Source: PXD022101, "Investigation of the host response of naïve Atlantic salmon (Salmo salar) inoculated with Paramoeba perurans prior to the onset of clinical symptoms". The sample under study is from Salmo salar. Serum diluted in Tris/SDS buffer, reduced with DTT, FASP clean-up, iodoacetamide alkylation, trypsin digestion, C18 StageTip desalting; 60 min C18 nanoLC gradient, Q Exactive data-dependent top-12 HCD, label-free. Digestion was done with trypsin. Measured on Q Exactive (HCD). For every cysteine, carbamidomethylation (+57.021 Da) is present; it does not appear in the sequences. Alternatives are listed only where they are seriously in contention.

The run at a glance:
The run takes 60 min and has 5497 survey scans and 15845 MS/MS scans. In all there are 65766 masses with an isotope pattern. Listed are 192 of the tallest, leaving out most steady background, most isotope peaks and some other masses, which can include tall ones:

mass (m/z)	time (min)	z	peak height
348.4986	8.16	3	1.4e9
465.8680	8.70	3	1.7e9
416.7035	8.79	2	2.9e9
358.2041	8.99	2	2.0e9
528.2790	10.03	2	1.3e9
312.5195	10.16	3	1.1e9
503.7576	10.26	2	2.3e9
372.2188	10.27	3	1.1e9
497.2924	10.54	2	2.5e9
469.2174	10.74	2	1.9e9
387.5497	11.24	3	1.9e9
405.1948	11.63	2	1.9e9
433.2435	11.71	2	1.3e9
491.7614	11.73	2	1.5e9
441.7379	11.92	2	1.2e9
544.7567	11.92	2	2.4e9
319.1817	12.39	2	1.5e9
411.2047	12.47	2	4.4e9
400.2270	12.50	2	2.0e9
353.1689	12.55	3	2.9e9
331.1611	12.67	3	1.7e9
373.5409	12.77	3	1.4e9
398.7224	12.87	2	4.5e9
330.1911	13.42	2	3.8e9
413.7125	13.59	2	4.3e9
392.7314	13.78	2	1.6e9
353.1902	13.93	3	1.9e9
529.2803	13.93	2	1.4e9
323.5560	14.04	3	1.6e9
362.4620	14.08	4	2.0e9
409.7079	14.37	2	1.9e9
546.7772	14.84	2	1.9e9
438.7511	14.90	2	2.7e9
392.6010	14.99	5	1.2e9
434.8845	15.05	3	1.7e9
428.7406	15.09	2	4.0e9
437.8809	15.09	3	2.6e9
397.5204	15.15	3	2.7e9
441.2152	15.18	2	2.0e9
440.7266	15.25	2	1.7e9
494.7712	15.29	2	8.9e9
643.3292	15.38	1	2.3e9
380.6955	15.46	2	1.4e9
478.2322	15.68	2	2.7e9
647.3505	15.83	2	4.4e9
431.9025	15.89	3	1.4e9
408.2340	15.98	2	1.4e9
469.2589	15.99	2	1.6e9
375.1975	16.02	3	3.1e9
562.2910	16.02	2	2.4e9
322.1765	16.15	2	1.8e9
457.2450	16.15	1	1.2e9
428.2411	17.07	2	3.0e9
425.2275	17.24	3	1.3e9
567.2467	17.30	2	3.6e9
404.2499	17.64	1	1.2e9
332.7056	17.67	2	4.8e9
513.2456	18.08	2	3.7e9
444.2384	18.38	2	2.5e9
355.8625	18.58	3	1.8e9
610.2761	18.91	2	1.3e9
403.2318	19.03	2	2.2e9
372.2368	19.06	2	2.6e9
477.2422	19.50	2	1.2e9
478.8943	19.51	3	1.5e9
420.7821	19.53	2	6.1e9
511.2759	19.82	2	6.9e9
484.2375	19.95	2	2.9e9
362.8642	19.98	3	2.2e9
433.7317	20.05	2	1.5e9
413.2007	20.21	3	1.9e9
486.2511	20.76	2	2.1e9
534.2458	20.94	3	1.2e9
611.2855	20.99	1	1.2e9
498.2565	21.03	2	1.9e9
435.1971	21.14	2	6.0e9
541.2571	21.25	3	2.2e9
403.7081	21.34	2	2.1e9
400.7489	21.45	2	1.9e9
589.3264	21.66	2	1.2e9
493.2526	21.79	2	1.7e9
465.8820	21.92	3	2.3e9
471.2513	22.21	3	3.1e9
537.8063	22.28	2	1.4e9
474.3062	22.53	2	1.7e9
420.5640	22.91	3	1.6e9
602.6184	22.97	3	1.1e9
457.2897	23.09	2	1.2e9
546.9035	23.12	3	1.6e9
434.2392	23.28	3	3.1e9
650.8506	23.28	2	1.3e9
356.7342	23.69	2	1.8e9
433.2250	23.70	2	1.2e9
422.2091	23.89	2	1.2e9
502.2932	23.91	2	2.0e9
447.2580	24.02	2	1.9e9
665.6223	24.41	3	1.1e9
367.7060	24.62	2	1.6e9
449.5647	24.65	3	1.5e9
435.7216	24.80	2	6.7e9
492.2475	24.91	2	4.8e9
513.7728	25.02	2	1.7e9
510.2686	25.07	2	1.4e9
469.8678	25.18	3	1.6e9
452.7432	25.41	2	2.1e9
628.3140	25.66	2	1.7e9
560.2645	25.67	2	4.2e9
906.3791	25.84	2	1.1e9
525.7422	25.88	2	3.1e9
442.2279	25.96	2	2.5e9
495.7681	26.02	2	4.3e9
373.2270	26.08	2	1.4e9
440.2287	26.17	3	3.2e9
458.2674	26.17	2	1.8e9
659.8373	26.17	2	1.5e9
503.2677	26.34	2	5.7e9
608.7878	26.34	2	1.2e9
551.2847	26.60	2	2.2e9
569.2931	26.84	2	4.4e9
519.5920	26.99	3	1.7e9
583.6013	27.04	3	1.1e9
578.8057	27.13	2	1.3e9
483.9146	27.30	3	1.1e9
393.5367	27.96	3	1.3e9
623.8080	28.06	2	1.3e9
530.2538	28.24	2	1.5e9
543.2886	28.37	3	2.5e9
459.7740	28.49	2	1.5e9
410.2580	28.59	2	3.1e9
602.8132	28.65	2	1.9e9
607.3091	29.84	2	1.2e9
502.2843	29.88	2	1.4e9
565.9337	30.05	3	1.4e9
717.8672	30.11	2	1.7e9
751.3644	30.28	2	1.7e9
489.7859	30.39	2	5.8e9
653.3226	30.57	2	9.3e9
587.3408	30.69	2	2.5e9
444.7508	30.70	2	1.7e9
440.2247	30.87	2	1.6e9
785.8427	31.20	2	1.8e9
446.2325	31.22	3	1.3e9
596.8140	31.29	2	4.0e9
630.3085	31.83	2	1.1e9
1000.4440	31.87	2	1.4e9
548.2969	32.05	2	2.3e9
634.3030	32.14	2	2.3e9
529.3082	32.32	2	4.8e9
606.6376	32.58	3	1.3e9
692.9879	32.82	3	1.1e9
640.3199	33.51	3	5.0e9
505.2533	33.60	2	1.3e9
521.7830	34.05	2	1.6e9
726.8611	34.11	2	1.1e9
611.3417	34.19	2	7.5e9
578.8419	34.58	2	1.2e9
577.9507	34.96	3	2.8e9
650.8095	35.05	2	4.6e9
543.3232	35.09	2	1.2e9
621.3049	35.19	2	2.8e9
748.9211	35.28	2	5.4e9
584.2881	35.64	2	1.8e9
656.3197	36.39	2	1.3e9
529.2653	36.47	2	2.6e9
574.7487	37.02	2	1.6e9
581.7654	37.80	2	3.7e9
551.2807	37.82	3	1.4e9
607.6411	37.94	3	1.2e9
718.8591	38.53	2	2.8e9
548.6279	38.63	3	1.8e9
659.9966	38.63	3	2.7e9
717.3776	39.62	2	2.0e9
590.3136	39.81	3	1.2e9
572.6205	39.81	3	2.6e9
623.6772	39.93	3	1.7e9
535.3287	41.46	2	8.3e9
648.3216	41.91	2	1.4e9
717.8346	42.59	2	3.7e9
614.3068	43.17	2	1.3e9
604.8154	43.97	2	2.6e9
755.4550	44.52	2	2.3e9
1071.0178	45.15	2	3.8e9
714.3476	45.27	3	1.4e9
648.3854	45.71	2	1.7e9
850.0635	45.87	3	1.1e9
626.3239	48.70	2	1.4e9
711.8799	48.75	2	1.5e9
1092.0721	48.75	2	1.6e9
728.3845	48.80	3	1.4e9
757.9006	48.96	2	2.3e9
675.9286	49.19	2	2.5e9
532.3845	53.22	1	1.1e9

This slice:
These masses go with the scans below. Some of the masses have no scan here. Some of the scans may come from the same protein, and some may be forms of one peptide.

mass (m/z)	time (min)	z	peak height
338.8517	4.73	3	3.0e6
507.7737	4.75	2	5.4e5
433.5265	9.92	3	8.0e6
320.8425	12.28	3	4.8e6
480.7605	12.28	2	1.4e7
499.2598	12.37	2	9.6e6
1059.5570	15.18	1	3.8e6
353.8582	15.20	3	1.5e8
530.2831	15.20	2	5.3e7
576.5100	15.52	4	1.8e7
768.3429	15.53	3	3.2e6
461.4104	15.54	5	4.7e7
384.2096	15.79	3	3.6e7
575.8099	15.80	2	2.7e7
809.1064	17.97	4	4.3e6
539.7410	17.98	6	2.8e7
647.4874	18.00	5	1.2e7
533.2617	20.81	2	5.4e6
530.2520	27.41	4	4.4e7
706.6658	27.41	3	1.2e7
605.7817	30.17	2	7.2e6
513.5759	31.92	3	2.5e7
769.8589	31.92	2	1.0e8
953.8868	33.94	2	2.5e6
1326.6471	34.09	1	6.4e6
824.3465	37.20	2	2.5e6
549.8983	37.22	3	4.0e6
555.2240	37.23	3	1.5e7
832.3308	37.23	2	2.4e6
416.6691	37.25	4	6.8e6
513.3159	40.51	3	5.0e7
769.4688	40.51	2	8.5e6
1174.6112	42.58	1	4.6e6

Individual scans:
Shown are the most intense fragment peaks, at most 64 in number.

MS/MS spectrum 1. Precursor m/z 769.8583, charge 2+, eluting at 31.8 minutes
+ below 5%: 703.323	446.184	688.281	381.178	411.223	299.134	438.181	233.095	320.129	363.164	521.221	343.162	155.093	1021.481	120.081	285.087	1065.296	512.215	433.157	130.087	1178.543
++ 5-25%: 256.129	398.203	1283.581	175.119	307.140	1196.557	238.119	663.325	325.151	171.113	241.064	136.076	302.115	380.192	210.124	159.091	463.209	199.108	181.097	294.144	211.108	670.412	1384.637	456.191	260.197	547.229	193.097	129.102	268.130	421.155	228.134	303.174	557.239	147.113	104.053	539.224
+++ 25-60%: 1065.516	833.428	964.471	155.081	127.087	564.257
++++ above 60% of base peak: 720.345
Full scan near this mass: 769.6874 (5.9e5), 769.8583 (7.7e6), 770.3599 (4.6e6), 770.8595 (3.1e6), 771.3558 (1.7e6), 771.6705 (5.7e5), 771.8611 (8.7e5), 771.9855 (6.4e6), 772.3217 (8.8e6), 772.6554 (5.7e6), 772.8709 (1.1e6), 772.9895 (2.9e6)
Fragment matches: {"720.345": "y6", "1065.516": "y9", "833.428": "y7", "964.471": "y8", "155.081": "b2", "127.087": "a2", "564.257": "y4", "256.129": "b3", "1283.581": "y11", "175.119": "y1", "1196.557": "y10", "238.119": "b3-18", "663.325": "y5", "325.151": "b4-18", "171.113": "int. LG", "302.115": "int. TSM-18", "463.209": "y3", "199.108": "int. PT", "181.097": "int. PT-18", "1384.637": "y12", "456.191": "b5-18", "547.229": "y4-17", "228.134": "a3", "303.174": "y2", "557.239": "b6-18", "104.053": "immonium M", "703.323": "y6-17", "446.184": "y3-17", "688.281": "b7-18", "233.095": "int. MT", "320.129": "int. TSM", "343.162": "b4", "1178.543": "y10-18"}
Assignment: GPTSMTMLGVTCQR (0.99)

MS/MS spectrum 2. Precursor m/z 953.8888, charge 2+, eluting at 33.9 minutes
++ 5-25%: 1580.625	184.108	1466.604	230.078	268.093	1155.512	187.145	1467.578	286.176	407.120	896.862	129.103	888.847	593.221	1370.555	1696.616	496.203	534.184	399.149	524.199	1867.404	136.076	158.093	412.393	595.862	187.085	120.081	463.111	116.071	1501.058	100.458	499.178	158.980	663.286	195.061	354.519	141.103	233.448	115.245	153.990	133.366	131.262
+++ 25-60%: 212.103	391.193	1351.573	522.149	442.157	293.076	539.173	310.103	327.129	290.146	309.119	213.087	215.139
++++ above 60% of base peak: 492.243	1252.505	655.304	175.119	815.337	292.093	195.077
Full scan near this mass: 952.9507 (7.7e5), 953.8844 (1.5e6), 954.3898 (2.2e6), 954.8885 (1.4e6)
Fragment matches: {"492.243": "y4", "1252.505": "y10", "655.304": "y5", "175.119": "y1", "815.337": "y6", "195.077": "b2-17", "212.103": "b2", "391.193": "y3", "1351.573": "y11", "442.157": "int. PDND", "539.173": "b5-17", "310.103": "b3-17", "327.129": "b3", "290.146": "y2", "309.119": "b3-18", "213.087": "int. PD", "184.108": "a2", "1466.604": "y12", "230.078": "int. DN", "896.862": "y15(2+)", "136.076": "immonium Y", "158.093": "y1-17"}
Assignment: NPDNDVN(-nh3)GPWCYTTDR (0.70)

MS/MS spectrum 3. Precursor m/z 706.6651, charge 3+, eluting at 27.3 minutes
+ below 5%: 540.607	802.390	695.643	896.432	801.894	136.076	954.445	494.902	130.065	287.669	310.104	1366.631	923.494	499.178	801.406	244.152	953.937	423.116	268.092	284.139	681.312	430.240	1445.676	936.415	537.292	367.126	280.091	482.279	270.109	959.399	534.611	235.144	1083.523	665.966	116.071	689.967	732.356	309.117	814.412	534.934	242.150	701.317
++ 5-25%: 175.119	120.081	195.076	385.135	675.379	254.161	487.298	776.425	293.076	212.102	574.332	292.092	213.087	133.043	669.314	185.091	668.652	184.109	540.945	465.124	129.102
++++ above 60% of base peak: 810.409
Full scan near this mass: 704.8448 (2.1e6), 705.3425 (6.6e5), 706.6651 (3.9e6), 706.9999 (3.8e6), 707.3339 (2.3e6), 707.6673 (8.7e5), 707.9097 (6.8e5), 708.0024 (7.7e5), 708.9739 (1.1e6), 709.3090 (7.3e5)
Fragment matches: {"810.409": "y13(2+)", "175.119": "y1", "120.081": "immonium F", "195.076": "b2-17", "385.135": "int. PDGD", "675.379": "y6", "254.161": "int. PR", "487.298": "y4", "776.425": "y7", "212.102": "b2", "574.332": "y5", "213.087": "int. PD", "133.043": "immonium C(cam)", "185.091": "int. SP", "668.652": "y17(3+)", "184.109": "a2", "802.390": "y13-17(2+) iso1", "896.432": "y15(2+)", "801.894": "y13-17(2+)", "287.669": "y5(2+)", "310.104": "b3-17", "923.494": "y8", "499.178": "b5", "801.406": "y13-18(2+)", "244.152": "y4(2+)", "284.139": "int. PW", "537.292": "int. PRPW", "367.126": "b4-17", "270.109": "int. PDG", "235.144": "y4-18(2+)", "1083.523": "y9", "309.117": "b3-18"}
Assignment: NPDGDPRPWCFTTSPSKR (0.99)

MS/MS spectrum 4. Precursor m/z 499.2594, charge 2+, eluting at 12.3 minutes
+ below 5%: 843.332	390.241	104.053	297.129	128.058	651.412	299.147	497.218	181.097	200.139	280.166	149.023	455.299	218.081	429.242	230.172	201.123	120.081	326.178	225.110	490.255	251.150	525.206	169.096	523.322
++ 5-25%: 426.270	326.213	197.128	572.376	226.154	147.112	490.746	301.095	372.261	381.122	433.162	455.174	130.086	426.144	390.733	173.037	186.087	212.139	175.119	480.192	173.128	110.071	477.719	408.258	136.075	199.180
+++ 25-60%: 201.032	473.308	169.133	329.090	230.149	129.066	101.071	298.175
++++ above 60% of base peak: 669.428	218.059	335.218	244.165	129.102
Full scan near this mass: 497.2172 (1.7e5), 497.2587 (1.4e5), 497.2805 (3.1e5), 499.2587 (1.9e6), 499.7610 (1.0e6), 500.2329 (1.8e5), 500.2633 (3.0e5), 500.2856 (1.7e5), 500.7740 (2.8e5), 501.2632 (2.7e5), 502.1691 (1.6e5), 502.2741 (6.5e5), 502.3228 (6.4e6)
Fragment matches: {"669.428": "y6", "218.059": "b2", "335.218": "y6(2+)", "244.165": "y2", "129.102": "y1-18", "473.308": "y4", "169.133": "int. PV-28", "329.090": "b3", "230.149": "int. TK", "298.175": "int. PVT", "426.270": "int. PVTK", "326.213": "y6-18(2+)", "197.128": "int. PV", "572.376": "y5", "226.154": "y2-18", "147.112": "y1", "490.746": "prec-17(2+)", "301.095": "a3", "372.261": "y3", "130.086": "y1-17", "426.144": "b4", "390.733": "y7(2+)", "212.139": "int. TK-18", "173.128": "int. VT-28", "651.412": "y6-18", "497.218": "a5", "280.166": "int. PVT-18", "455.299": "y4-18", "201.123": "int. VT", "490.255": "prec-18(2+)", "525.206": "b5", "523.322": "int. PVTKP"}
Assignment: CGQ(-nh3)PVTKPK (0.75)

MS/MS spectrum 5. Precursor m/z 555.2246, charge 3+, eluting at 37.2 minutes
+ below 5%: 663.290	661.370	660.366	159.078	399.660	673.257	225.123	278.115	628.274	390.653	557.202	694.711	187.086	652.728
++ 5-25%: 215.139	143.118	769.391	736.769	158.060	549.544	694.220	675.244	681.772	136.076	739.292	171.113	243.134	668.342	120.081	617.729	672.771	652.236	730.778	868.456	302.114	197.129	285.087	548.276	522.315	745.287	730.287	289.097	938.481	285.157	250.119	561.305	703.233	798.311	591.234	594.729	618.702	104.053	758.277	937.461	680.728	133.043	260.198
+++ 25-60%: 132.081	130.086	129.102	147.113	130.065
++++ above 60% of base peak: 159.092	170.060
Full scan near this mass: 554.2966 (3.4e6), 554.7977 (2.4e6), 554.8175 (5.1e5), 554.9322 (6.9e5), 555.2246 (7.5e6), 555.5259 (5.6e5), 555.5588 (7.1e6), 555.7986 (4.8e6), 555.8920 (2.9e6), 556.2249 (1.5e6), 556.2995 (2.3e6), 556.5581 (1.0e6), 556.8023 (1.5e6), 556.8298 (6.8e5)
Fragment matches: {"159.092": "immonium W", "130.086": "y1-17", "129.102": "y1-18", "147.113": "y1", "549.544": "prec-17(3+)", "681.772": "y11(2+)", "136.076": "immonium Y", "739.292": "y12(2+)", "672.771": "y11-18(2+)", "730.778": "y12-17(2+)", "302.114": "b2", "548.276": "y5", "730.287": "y12-18(2+)", "798.311": "y7", "591.234": "y10-18(2+)", "133.043": "immonium C(cam)", "260.198": "y2", "399.660": "y7(2+)", "673.257": "y11-17(2+)", "390.653": "y7-18(2+)"}
Assignment: WDYCQIPDCAGLK with a potassium ion in place of a proton (+37.956 Da); the site is not settled (0.90)

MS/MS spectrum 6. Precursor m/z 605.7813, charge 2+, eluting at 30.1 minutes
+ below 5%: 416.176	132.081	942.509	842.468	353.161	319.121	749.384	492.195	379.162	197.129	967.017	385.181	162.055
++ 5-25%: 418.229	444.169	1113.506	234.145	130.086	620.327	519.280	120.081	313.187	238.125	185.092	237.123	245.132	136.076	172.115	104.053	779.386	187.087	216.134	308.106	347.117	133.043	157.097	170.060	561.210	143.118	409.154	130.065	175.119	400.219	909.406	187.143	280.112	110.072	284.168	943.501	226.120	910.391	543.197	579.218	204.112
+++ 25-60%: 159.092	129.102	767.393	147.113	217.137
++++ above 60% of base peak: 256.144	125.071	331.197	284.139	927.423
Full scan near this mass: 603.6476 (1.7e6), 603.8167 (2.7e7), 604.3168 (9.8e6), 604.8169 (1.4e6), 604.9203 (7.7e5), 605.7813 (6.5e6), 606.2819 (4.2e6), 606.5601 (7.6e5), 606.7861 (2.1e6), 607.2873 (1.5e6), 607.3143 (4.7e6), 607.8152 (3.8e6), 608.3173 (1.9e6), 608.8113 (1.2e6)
Fragment matches: {"256.144": "a2", "331.197": "y3", "284.139": "b2", "927.423": "y8", "159.092": "immonium W", "129.102": "y1-18", "767.393": "y7", "147.113": "y1", "418.229": "y4", "444.169": "b3", "1113.506": "y9", "234.145": "y2", "130.086": "y1-17", "620.327": "y6", "519.280": "y5", "120.081": "immonium F", "313.187": "y3-18", "185.092": "int. SP", "216.134": "y2-18", "308.106": "int. CF", "347.117": "int. WC", "133.043": "immonium C(cam)", "157.097": "int. SP-28", "409.154": "int. CFT", "400.219": "y4-18", "909.406": "y8-18", "280.112": "int. CF-28", "910.391": "y8-17", "416.176": "a3", "319.121": "int. WC-28", "749.384": "y7-18"}
Assignment: PWCFTTSPSK (0.99)

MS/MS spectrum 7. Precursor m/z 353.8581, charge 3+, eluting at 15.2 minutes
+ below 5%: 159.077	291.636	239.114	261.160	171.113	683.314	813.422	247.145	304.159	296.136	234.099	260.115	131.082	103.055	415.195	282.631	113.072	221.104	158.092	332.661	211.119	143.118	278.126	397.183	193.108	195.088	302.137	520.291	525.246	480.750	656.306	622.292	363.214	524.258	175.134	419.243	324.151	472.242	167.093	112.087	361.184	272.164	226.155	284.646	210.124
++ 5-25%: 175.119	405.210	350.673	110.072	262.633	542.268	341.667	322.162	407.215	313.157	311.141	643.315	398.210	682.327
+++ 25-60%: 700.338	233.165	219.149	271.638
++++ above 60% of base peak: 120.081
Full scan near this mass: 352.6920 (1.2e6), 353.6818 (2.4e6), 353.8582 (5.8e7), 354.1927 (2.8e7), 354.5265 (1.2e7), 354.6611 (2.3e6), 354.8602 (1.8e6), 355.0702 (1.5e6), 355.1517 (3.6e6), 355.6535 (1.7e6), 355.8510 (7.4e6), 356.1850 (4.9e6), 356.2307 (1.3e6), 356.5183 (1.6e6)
Fragment matches: {"120.081": "immonium F", "700.338": "y6", "233.165": "int. FL-28", "219.149": "a2", "271.638": "y4(2+)", "175.119": "y1", "405.210": "y3", "350.673": "y6(2+)", "110.072": "immonium H", "262.633": "y4-18(2+)", "542.268": "y4", "341.667": "y6-18(2+)", "322.162": "y5(2+)", "407.215": "y7(2+)", "313.157": "y5-18(2+)", "643.315": "y5", "398.210": "y7-18(2+)", "682.327": "y6-18", "159.077": "int. GT", "239.114": "int. TH", "261.160": "int. FL", "171.113": "int. LG", "683.314": "y6-17", "813.422": "y7", "247.145": "b2", "304.159": "y2", "296.136": "int. GTH", "131.082": "int. GT-28", "221.104": "int. TH-18", "158.092": "y1-17", "211.119": "int. TH-28", "143.118": "int. LG-28", "278.126": "int. GTH-18", "397.183": "int. GTHT", "525.246": "y4-17", "480.750": "y8(2+)", "524.258": "y4-18", "112.087": "immonium R-17"}
Assignment: VFLGTHTER (0.99)

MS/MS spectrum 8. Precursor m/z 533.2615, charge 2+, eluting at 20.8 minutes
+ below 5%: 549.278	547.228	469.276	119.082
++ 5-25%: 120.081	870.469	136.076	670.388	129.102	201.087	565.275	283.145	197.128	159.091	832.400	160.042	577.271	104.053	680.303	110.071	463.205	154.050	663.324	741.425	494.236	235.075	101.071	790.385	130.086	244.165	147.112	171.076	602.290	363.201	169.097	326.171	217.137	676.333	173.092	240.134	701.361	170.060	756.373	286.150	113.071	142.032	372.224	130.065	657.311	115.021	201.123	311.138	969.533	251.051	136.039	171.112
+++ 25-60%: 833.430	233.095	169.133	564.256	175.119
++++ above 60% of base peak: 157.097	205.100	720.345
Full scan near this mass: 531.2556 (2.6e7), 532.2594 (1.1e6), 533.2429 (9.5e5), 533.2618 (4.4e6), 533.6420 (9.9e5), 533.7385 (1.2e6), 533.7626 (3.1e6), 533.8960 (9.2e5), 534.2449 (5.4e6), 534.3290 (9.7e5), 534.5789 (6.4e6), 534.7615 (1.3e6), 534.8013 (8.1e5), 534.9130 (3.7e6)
Relative to scan 1, the neutral mass is about 473.19 Da lighter. Recurring here: that scan's y1, y3, y4, y5, y6 and y7.
Fragment matches: {"205.100": "a2", "720.345": "y6", "833.430": "y7", "233.095": "b2", "564.256": "y4", "175.119": "y1", "104.053": "immonium M", "463.205": "y3", "663.324": "y5", "101.071": "immonium Q", "286.150": "y2-17", "547.228": "y4-17"}
Assignment: TMLGVTCQR (0.99)

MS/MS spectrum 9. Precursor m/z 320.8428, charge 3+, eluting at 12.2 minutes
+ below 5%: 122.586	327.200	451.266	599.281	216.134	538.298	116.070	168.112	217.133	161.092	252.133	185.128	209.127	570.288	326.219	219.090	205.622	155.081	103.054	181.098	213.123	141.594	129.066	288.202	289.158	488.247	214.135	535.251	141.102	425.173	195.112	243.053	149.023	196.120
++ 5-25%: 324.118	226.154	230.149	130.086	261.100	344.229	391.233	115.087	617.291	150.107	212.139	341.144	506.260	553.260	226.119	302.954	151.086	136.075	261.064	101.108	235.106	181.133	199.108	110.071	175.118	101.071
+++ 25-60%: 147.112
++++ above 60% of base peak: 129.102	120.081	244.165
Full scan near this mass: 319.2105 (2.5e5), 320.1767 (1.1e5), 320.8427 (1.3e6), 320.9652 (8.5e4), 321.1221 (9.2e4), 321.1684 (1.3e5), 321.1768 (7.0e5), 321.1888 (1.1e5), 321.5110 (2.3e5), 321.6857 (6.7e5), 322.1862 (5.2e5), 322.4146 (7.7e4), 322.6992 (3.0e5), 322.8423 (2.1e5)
Fragment matches: {"129.102": "y1-18", "120.081": "immonium F", "244.165": "y2", "147.112": "y1", "226.154": "y2-18", "230.149": "b2", "130.086": "y1-17", "391.233": "y3", "617.291": "y5-17", "212.139": "b2-18", "341.144": "int. PQD", "506.260": "y4", "553.260": "b5-17", "226.119": "int. PQ", "101.108": "a1", "199.108": "int. TP", "101.071": "immonium Q", "122.586": "y2(2+)", "327.200": "b3", "570.288": "b5", "181.098": "int. TP-18", "213.123": "b2-17", "488.247": "y4-18", "196.120": "y3(2+)"}
Assignment: KTPQDFPK (0.99)

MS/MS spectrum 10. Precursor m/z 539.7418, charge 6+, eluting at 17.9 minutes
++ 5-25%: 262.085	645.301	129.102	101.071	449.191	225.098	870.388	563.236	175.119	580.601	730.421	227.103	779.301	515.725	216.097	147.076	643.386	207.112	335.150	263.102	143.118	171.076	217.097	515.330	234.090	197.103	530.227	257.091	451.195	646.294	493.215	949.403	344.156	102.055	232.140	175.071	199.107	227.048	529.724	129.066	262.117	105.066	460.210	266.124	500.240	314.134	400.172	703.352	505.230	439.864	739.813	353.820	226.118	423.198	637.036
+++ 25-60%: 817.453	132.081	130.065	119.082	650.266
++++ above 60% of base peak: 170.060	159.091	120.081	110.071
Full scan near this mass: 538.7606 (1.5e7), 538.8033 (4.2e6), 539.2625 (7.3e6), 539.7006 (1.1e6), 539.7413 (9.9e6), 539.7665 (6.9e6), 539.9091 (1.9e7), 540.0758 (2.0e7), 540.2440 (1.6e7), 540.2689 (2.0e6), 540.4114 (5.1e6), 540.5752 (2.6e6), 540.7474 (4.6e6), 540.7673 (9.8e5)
Fragment matches: {"159.091": "immonium W", "120.081": "immonium F", "110.071": "immonium H", "650.266": "y5", "645.301": "y11(2+)", "101.071": "immonium Q", "449.191": "y3", "225.098": "y3(2+)", "870.388": "y15(2+)", "563.236": "y4", "175.119": "y1", "580.601": "y15(3+)", "779.301": "y6", "335.150": "y2", "530.227": "b9-17(2+) iso1", "451.195": "int. PESH", "949.403": "y8", "102.055": "immonium E", "529.724": "b9-17(2+)", "314.134": "int. PES", "505.230": "y13(3+)"}
Assignment: WSSQSPHQHASFNPESHPDKGLESNNCR (0.90)

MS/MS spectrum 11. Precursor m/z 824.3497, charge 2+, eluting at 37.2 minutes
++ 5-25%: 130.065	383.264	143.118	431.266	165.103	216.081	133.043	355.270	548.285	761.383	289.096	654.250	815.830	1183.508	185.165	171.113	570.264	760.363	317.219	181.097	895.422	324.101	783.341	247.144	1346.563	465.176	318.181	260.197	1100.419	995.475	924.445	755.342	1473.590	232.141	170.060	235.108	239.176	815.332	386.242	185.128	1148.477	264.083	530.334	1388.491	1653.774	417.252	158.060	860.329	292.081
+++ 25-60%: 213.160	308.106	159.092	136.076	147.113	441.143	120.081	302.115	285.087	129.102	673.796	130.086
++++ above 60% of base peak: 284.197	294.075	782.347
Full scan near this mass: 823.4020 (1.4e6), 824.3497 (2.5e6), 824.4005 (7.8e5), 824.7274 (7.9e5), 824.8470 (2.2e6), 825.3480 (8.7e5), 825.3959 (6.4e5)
Relative to scan 5, the neutral mass is about 15.97 Da lighter. The peaks in common include that scan's b2, y1, y2 and y5. Moved by the same mass, divided by the ion's charge: scan 5's y7 to 782.347, y11(2+) to 673.796.
Fragment matches: {"782.347": "y7", "159.092": "immonium W", "136.076": "immonium Y", "147.113": "y1", "302.115": "b2", "129.102": "y1-18", "673.796": "y11(2+)", "130.086": "y1-17", "133.043": "immonium C(cam)", "548.285": "y5", "289.096": "int. CAG", "815.830": "prec-17(2+)", "1183.508": "y10", "317.219": "y3", "895.422": "y8", "1346.563": "y11", "465.176": "b3", "260.197": "y2", "1100.419": "b8", "815.332": "prec-18(2+)", "1388.491": "b11"}
Assignment: WDYCQIPDCAGLK with a sodium ion in place of a proton (+21.982 Da); the site is not settled (0.90)

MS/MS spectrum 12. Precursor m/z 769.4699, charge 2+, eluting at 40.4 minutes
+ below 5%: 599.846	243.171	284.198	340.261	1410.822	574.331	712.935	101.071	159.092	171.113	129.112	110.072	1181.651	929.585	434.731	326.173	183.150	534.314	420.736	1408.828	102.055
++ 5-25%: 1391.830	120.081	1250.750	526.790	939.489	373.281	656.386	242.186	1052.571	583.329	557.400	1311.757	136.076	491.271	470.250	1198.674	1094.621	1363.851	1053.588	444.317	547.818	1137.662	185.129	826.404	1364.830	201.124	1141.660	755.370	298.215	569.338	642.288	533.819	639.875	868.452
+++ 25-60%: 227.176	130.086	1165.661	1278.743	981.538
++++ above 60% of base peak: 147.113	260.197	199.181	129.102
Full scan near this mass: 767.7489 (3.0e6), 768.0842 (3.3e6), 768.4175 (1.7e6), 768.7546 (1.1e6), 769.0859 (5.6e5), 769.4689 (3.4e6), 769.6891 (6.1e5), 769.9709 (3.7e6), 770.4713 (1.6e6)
Fragment matches: {"147.113": "y1", "260.197": "y2", "199.181": "a2", "129.102": "y1-18", "227.176": "b2", "130.086": "y1-17", "1165.661": "b11", "1278.743": "b12", "981.538": "b9", "1391.830": "b13", "1250.750": "a12", "373.281": "y3", "656.386": "y12(2+)", "242.186": "y2-18", "583.329": "b11(2+)", "557.400": "y5", "1311.757": "y12", "491.271": "b9(2+)", "1198.674": "y11", "1094.621": "b10", "444.317": "y4", "547.818": "b10(2+)", "1137.662": "a11", "185.129": "int. IA", "1141.660": "y10", "298.215": "int. IAL", "639.875": "b12(2+)", "599.846": "y11(2+)", "243.171": "y2-17", "284.198": "int. ILG", "340.261": "b3", "574.331": "b11-18(2+)", "712.935": "y13(2+)", "171.113": "int. LG", "1181.651": "y11-17", "929.585": "y8"}
Assignment: LILGPDRTDIALLK (0.99)

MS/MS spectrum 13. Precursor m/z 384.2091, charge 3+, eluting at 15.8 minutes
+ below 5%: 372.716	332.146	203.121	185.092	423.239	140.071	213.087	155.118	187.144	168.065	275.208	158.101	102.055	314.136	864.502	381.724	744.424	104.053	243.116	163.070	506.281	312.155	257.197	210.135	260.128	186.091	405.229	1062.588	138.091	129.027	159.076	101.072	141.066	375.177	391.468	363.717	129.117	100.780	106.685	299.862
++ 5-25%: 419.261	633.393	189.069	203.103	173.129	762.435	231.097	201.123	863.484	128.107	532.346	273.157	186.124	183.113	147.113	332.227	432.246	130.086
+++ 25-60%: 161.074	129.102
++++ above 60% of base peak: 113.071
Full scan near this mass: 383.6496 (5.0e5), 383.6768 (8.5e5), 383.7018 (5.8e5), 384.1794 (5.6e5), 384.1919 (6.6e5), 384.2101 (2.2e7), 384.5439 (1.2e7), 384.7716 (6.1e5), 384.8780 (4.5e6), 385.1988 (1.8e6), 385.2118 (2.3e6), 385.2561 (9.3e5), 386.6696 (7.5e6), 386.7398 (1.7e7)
Fragment matches: {"161.074": "a2", "129.102": "y1-18", "419.261": "y4", "633.393": "y6", "189.069": "b2", "762.435": "y7", "863.484": "y8", "532.346": "y5", "273.157": "int. SGK", "147.113": "y1", "332.227": "y3", "432.246": "y8(2+)", "130.086": "y1-17", "372.716": "y7-18(2+)", "332.146": "int. TET", "423.239": "y8-18(2+)", "275.208": "y2", "102.055": "immonium E", "314.136": "int. TET-18", "381.724": "y7(2+)", "744.424": "y7-18", "104.053": "immonium M", "257.197": "y2-18", "210.135": "y4(2+)"}
Assignment: GMVTETISGKK (0.99)

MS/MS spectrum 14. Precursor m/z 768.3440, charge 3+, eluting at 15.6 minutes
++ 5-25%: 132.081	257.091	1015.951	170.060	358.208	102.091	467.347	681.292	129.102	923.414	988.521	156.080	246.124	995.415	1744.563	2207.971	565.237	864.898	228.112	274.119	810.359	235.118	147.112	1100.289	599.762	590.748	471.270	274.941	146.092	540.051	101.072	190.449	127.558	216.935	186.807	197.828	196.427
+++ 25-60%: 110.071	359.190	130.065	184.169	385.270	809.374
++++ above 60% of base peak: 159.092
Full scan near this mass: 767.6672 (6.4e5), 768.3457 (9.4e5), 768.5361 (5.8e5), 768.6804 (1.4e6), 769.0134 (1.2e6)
Fragment matches: {"159.092": "immonium W", "110.071": "immonium H", "359.190": "y3", "809.374": "y7", "129.102": "y1-18", "923.414": "y8", "246.124": "a2", "565.237": "b10-17(2+)", "274.119": "b2", "810.359": "b7", "147.112": "y1", "101.072": "immonium Q"}
Assignment: WSSQSPHQHASFNPESHPDK (0.90)

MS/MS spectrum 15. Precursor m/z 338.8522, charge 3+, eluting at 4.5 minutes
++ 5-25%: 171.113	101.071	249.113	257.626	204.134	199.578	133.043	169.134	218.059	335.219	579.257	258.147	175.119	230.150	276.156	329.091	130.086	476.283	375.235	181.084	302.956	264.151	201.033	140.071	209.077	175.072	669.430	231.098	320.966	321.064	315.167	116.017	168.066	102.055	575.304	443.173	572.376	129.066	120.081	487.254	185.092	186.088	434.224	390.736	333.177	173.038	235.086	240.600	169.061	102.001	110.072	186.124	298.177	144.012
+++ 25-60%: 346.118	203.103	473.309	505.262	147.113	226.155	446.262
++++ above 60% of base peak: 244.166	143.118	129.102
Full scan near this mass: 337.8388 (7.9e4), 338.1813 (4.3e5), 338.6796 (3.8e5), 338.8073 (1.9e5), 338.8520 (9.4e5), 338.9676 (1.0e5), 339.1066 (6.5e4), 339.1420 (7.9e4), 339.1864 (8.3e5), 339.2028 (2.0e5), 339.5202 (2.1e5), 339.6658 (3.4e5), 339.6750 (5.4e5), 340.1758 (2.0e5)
Fragment matches: {"244.166": "y2", "129.102": "y1-18", "346.118": "b3", "473.309": "y4", "147.113": "y1", "226.155": "y2-18", "101.071": "immonium Q", "133.043": "a1", "218.059": "b2", "335.219": "y6(2+)", "329.091": "b3-17", "130.086": "y1-17", "669.430": "y6", "443.173": "b4", "572.376": "y5", "390.736": "y7-17(2+)", "333.177": "prec-17(3+)", "298.177": "int. PVT"}
Assignment: CGQPVTKPK (0.99)

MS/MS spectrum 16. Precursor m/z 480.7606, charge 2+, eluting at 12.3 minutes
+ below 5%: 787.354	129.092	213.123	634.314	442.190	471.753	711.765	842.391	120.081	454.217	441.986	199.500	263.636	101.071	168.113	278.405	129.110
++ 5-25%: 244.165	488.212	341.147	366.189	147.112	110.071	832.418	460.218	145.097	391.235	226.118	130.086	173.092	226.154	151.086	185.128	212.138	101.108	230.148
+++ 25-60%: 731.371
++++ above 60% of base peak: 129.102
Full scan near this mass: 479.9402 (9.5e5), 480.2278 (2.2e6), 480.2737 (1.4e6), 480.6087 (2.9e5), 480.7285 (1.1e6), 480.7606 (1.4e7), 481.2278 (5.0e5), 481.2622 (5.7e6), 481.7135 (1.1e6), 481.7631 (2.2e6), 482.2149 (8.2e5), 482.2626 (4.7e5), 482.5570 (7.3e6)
The same neutral mass as scan 9, in a different charge state and at about the same time. The peaks in common include scan 9's b2, y1, y2 and y3.
Fragment matches: {"129.102": "y1-18", "731.371": "y6", "244.165": "y2", "488.212": "int. PQDF", "341.147": "int. PQD", "366.189": "y6(2+)", "147.112": "y1", "832.418": "y7", "391.235": "y3", "130.086": "y1-17", "226.154": "y2-18", "212.138": "b2-18", "101.108": "a1", "230.148": "b2", "213.123": "b2-17", "634.314": "y5", "442.190": "int. TPQD", "471.753": "prec-18(2+)", "120.081": "immonium F", "101.071": "immonium Q"}
Assignment: KTPQDFPK (0.99)

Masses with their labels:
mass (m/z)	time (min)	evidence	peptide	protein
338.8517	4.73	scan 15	CGQPVTKPK	plg
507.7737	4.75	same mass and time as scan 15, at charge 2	CGQPVTKPK	plg
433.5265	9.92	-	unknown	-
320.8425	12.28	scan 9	KTPQDFPK	plg
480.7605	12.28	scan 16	KTPQDFPK	plg
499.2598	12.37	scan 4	CGQ(-nh3)PVTKPK (uncertain)	plg, if the peptide is right
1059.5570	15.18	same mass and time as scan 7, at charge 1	VFLGTHTER	plg
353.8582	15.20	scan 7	VFLGTHTER	plg
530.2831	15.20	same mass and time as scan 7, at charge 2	VFLGTHTER	plg
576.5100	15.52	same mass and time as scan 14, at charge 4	WSSQSPHQHASFNPESHPDK	plg
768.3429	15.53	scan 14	WSSQSPHQHASFNPESHPDK	plg
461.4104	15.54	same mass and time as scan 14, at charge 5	WSSQSPHQHASFNPESHPDK	plg
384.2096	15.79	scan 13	GMVTETISGKK	plg
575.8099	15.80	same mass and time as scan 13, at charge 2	GMVTETISGKK	plg
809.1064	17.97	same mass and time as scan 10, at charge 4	WSSQSPHQHASFNPESHPDKGLESNNCR	plg
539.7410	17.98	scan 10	WSSQSPHQHASFNPESHPDKGLESNNCR	plg
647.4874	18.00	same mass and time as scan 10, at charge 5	WSSQSPHQHASFNPESHPDKGLESNNCR	plg
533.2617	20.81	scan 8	TMLGVTCQR	plg
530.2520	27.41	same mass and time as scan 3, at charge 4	NPDGDPRPWCFTTSPSKR	plg
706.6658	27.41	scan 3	NPDGDPRPWCFTTSPSKR	plg
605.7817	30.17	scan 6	PWCFTTSPSK	plg
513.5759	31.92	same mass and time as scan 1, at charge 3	GPTSMTMLGVTCQR	plg
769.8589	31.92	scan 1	GPTSMTMLGVTCQR	plg
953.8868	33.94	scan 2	NPDNDVN(-nh3)GPWCYTTDR (uncertain)	plg, if the peptide is right
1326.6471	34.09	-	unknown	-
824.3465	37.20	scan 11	WDYCQIPDCAGLK, carrying a sodium ion in place of a proton (+21.982 Da) at an undetermined site	plg
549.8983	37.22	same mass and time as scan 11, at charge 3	WDYCQIPDCAGLK, carrying a sodium ion in place of a proton (+21.982 Da) at an undetermined site	plg
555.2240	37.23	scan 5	WDYCQIPDCAGLK with a potassium ion in place of a proton (+37.956 Da); the site is not settled	plg
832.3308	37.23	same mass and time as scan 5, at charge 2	WDYCQIPDCAGLK with a potassium ion in place of a proton (+37.956 Da); the site is not settled	plg
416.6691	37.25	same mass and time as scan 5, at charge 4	WDYCQIPDCAGLK + a potassium ion in place of a proton (+37.956 Da) (site open)	plg
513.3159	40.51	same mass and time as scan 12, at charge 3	LILGPDRTDIALLK	plg
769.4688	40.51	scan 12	LILGPDRTDIALLK	plg
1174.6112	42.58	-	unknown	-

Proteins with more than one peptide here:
- Scans 1, 3, 5, 6, 7, 8, 9, 10, 11, 12, 13, 14, 15 and 16: 12 peptides of Plasminogen (plg, A0A1S3S8H0). These scans cover residues 235-252, 379-389, 403-410, 487-528, 548-569, 629-637 and 651-664 of its 805 residues. Scans 2 and 4 may belong here too.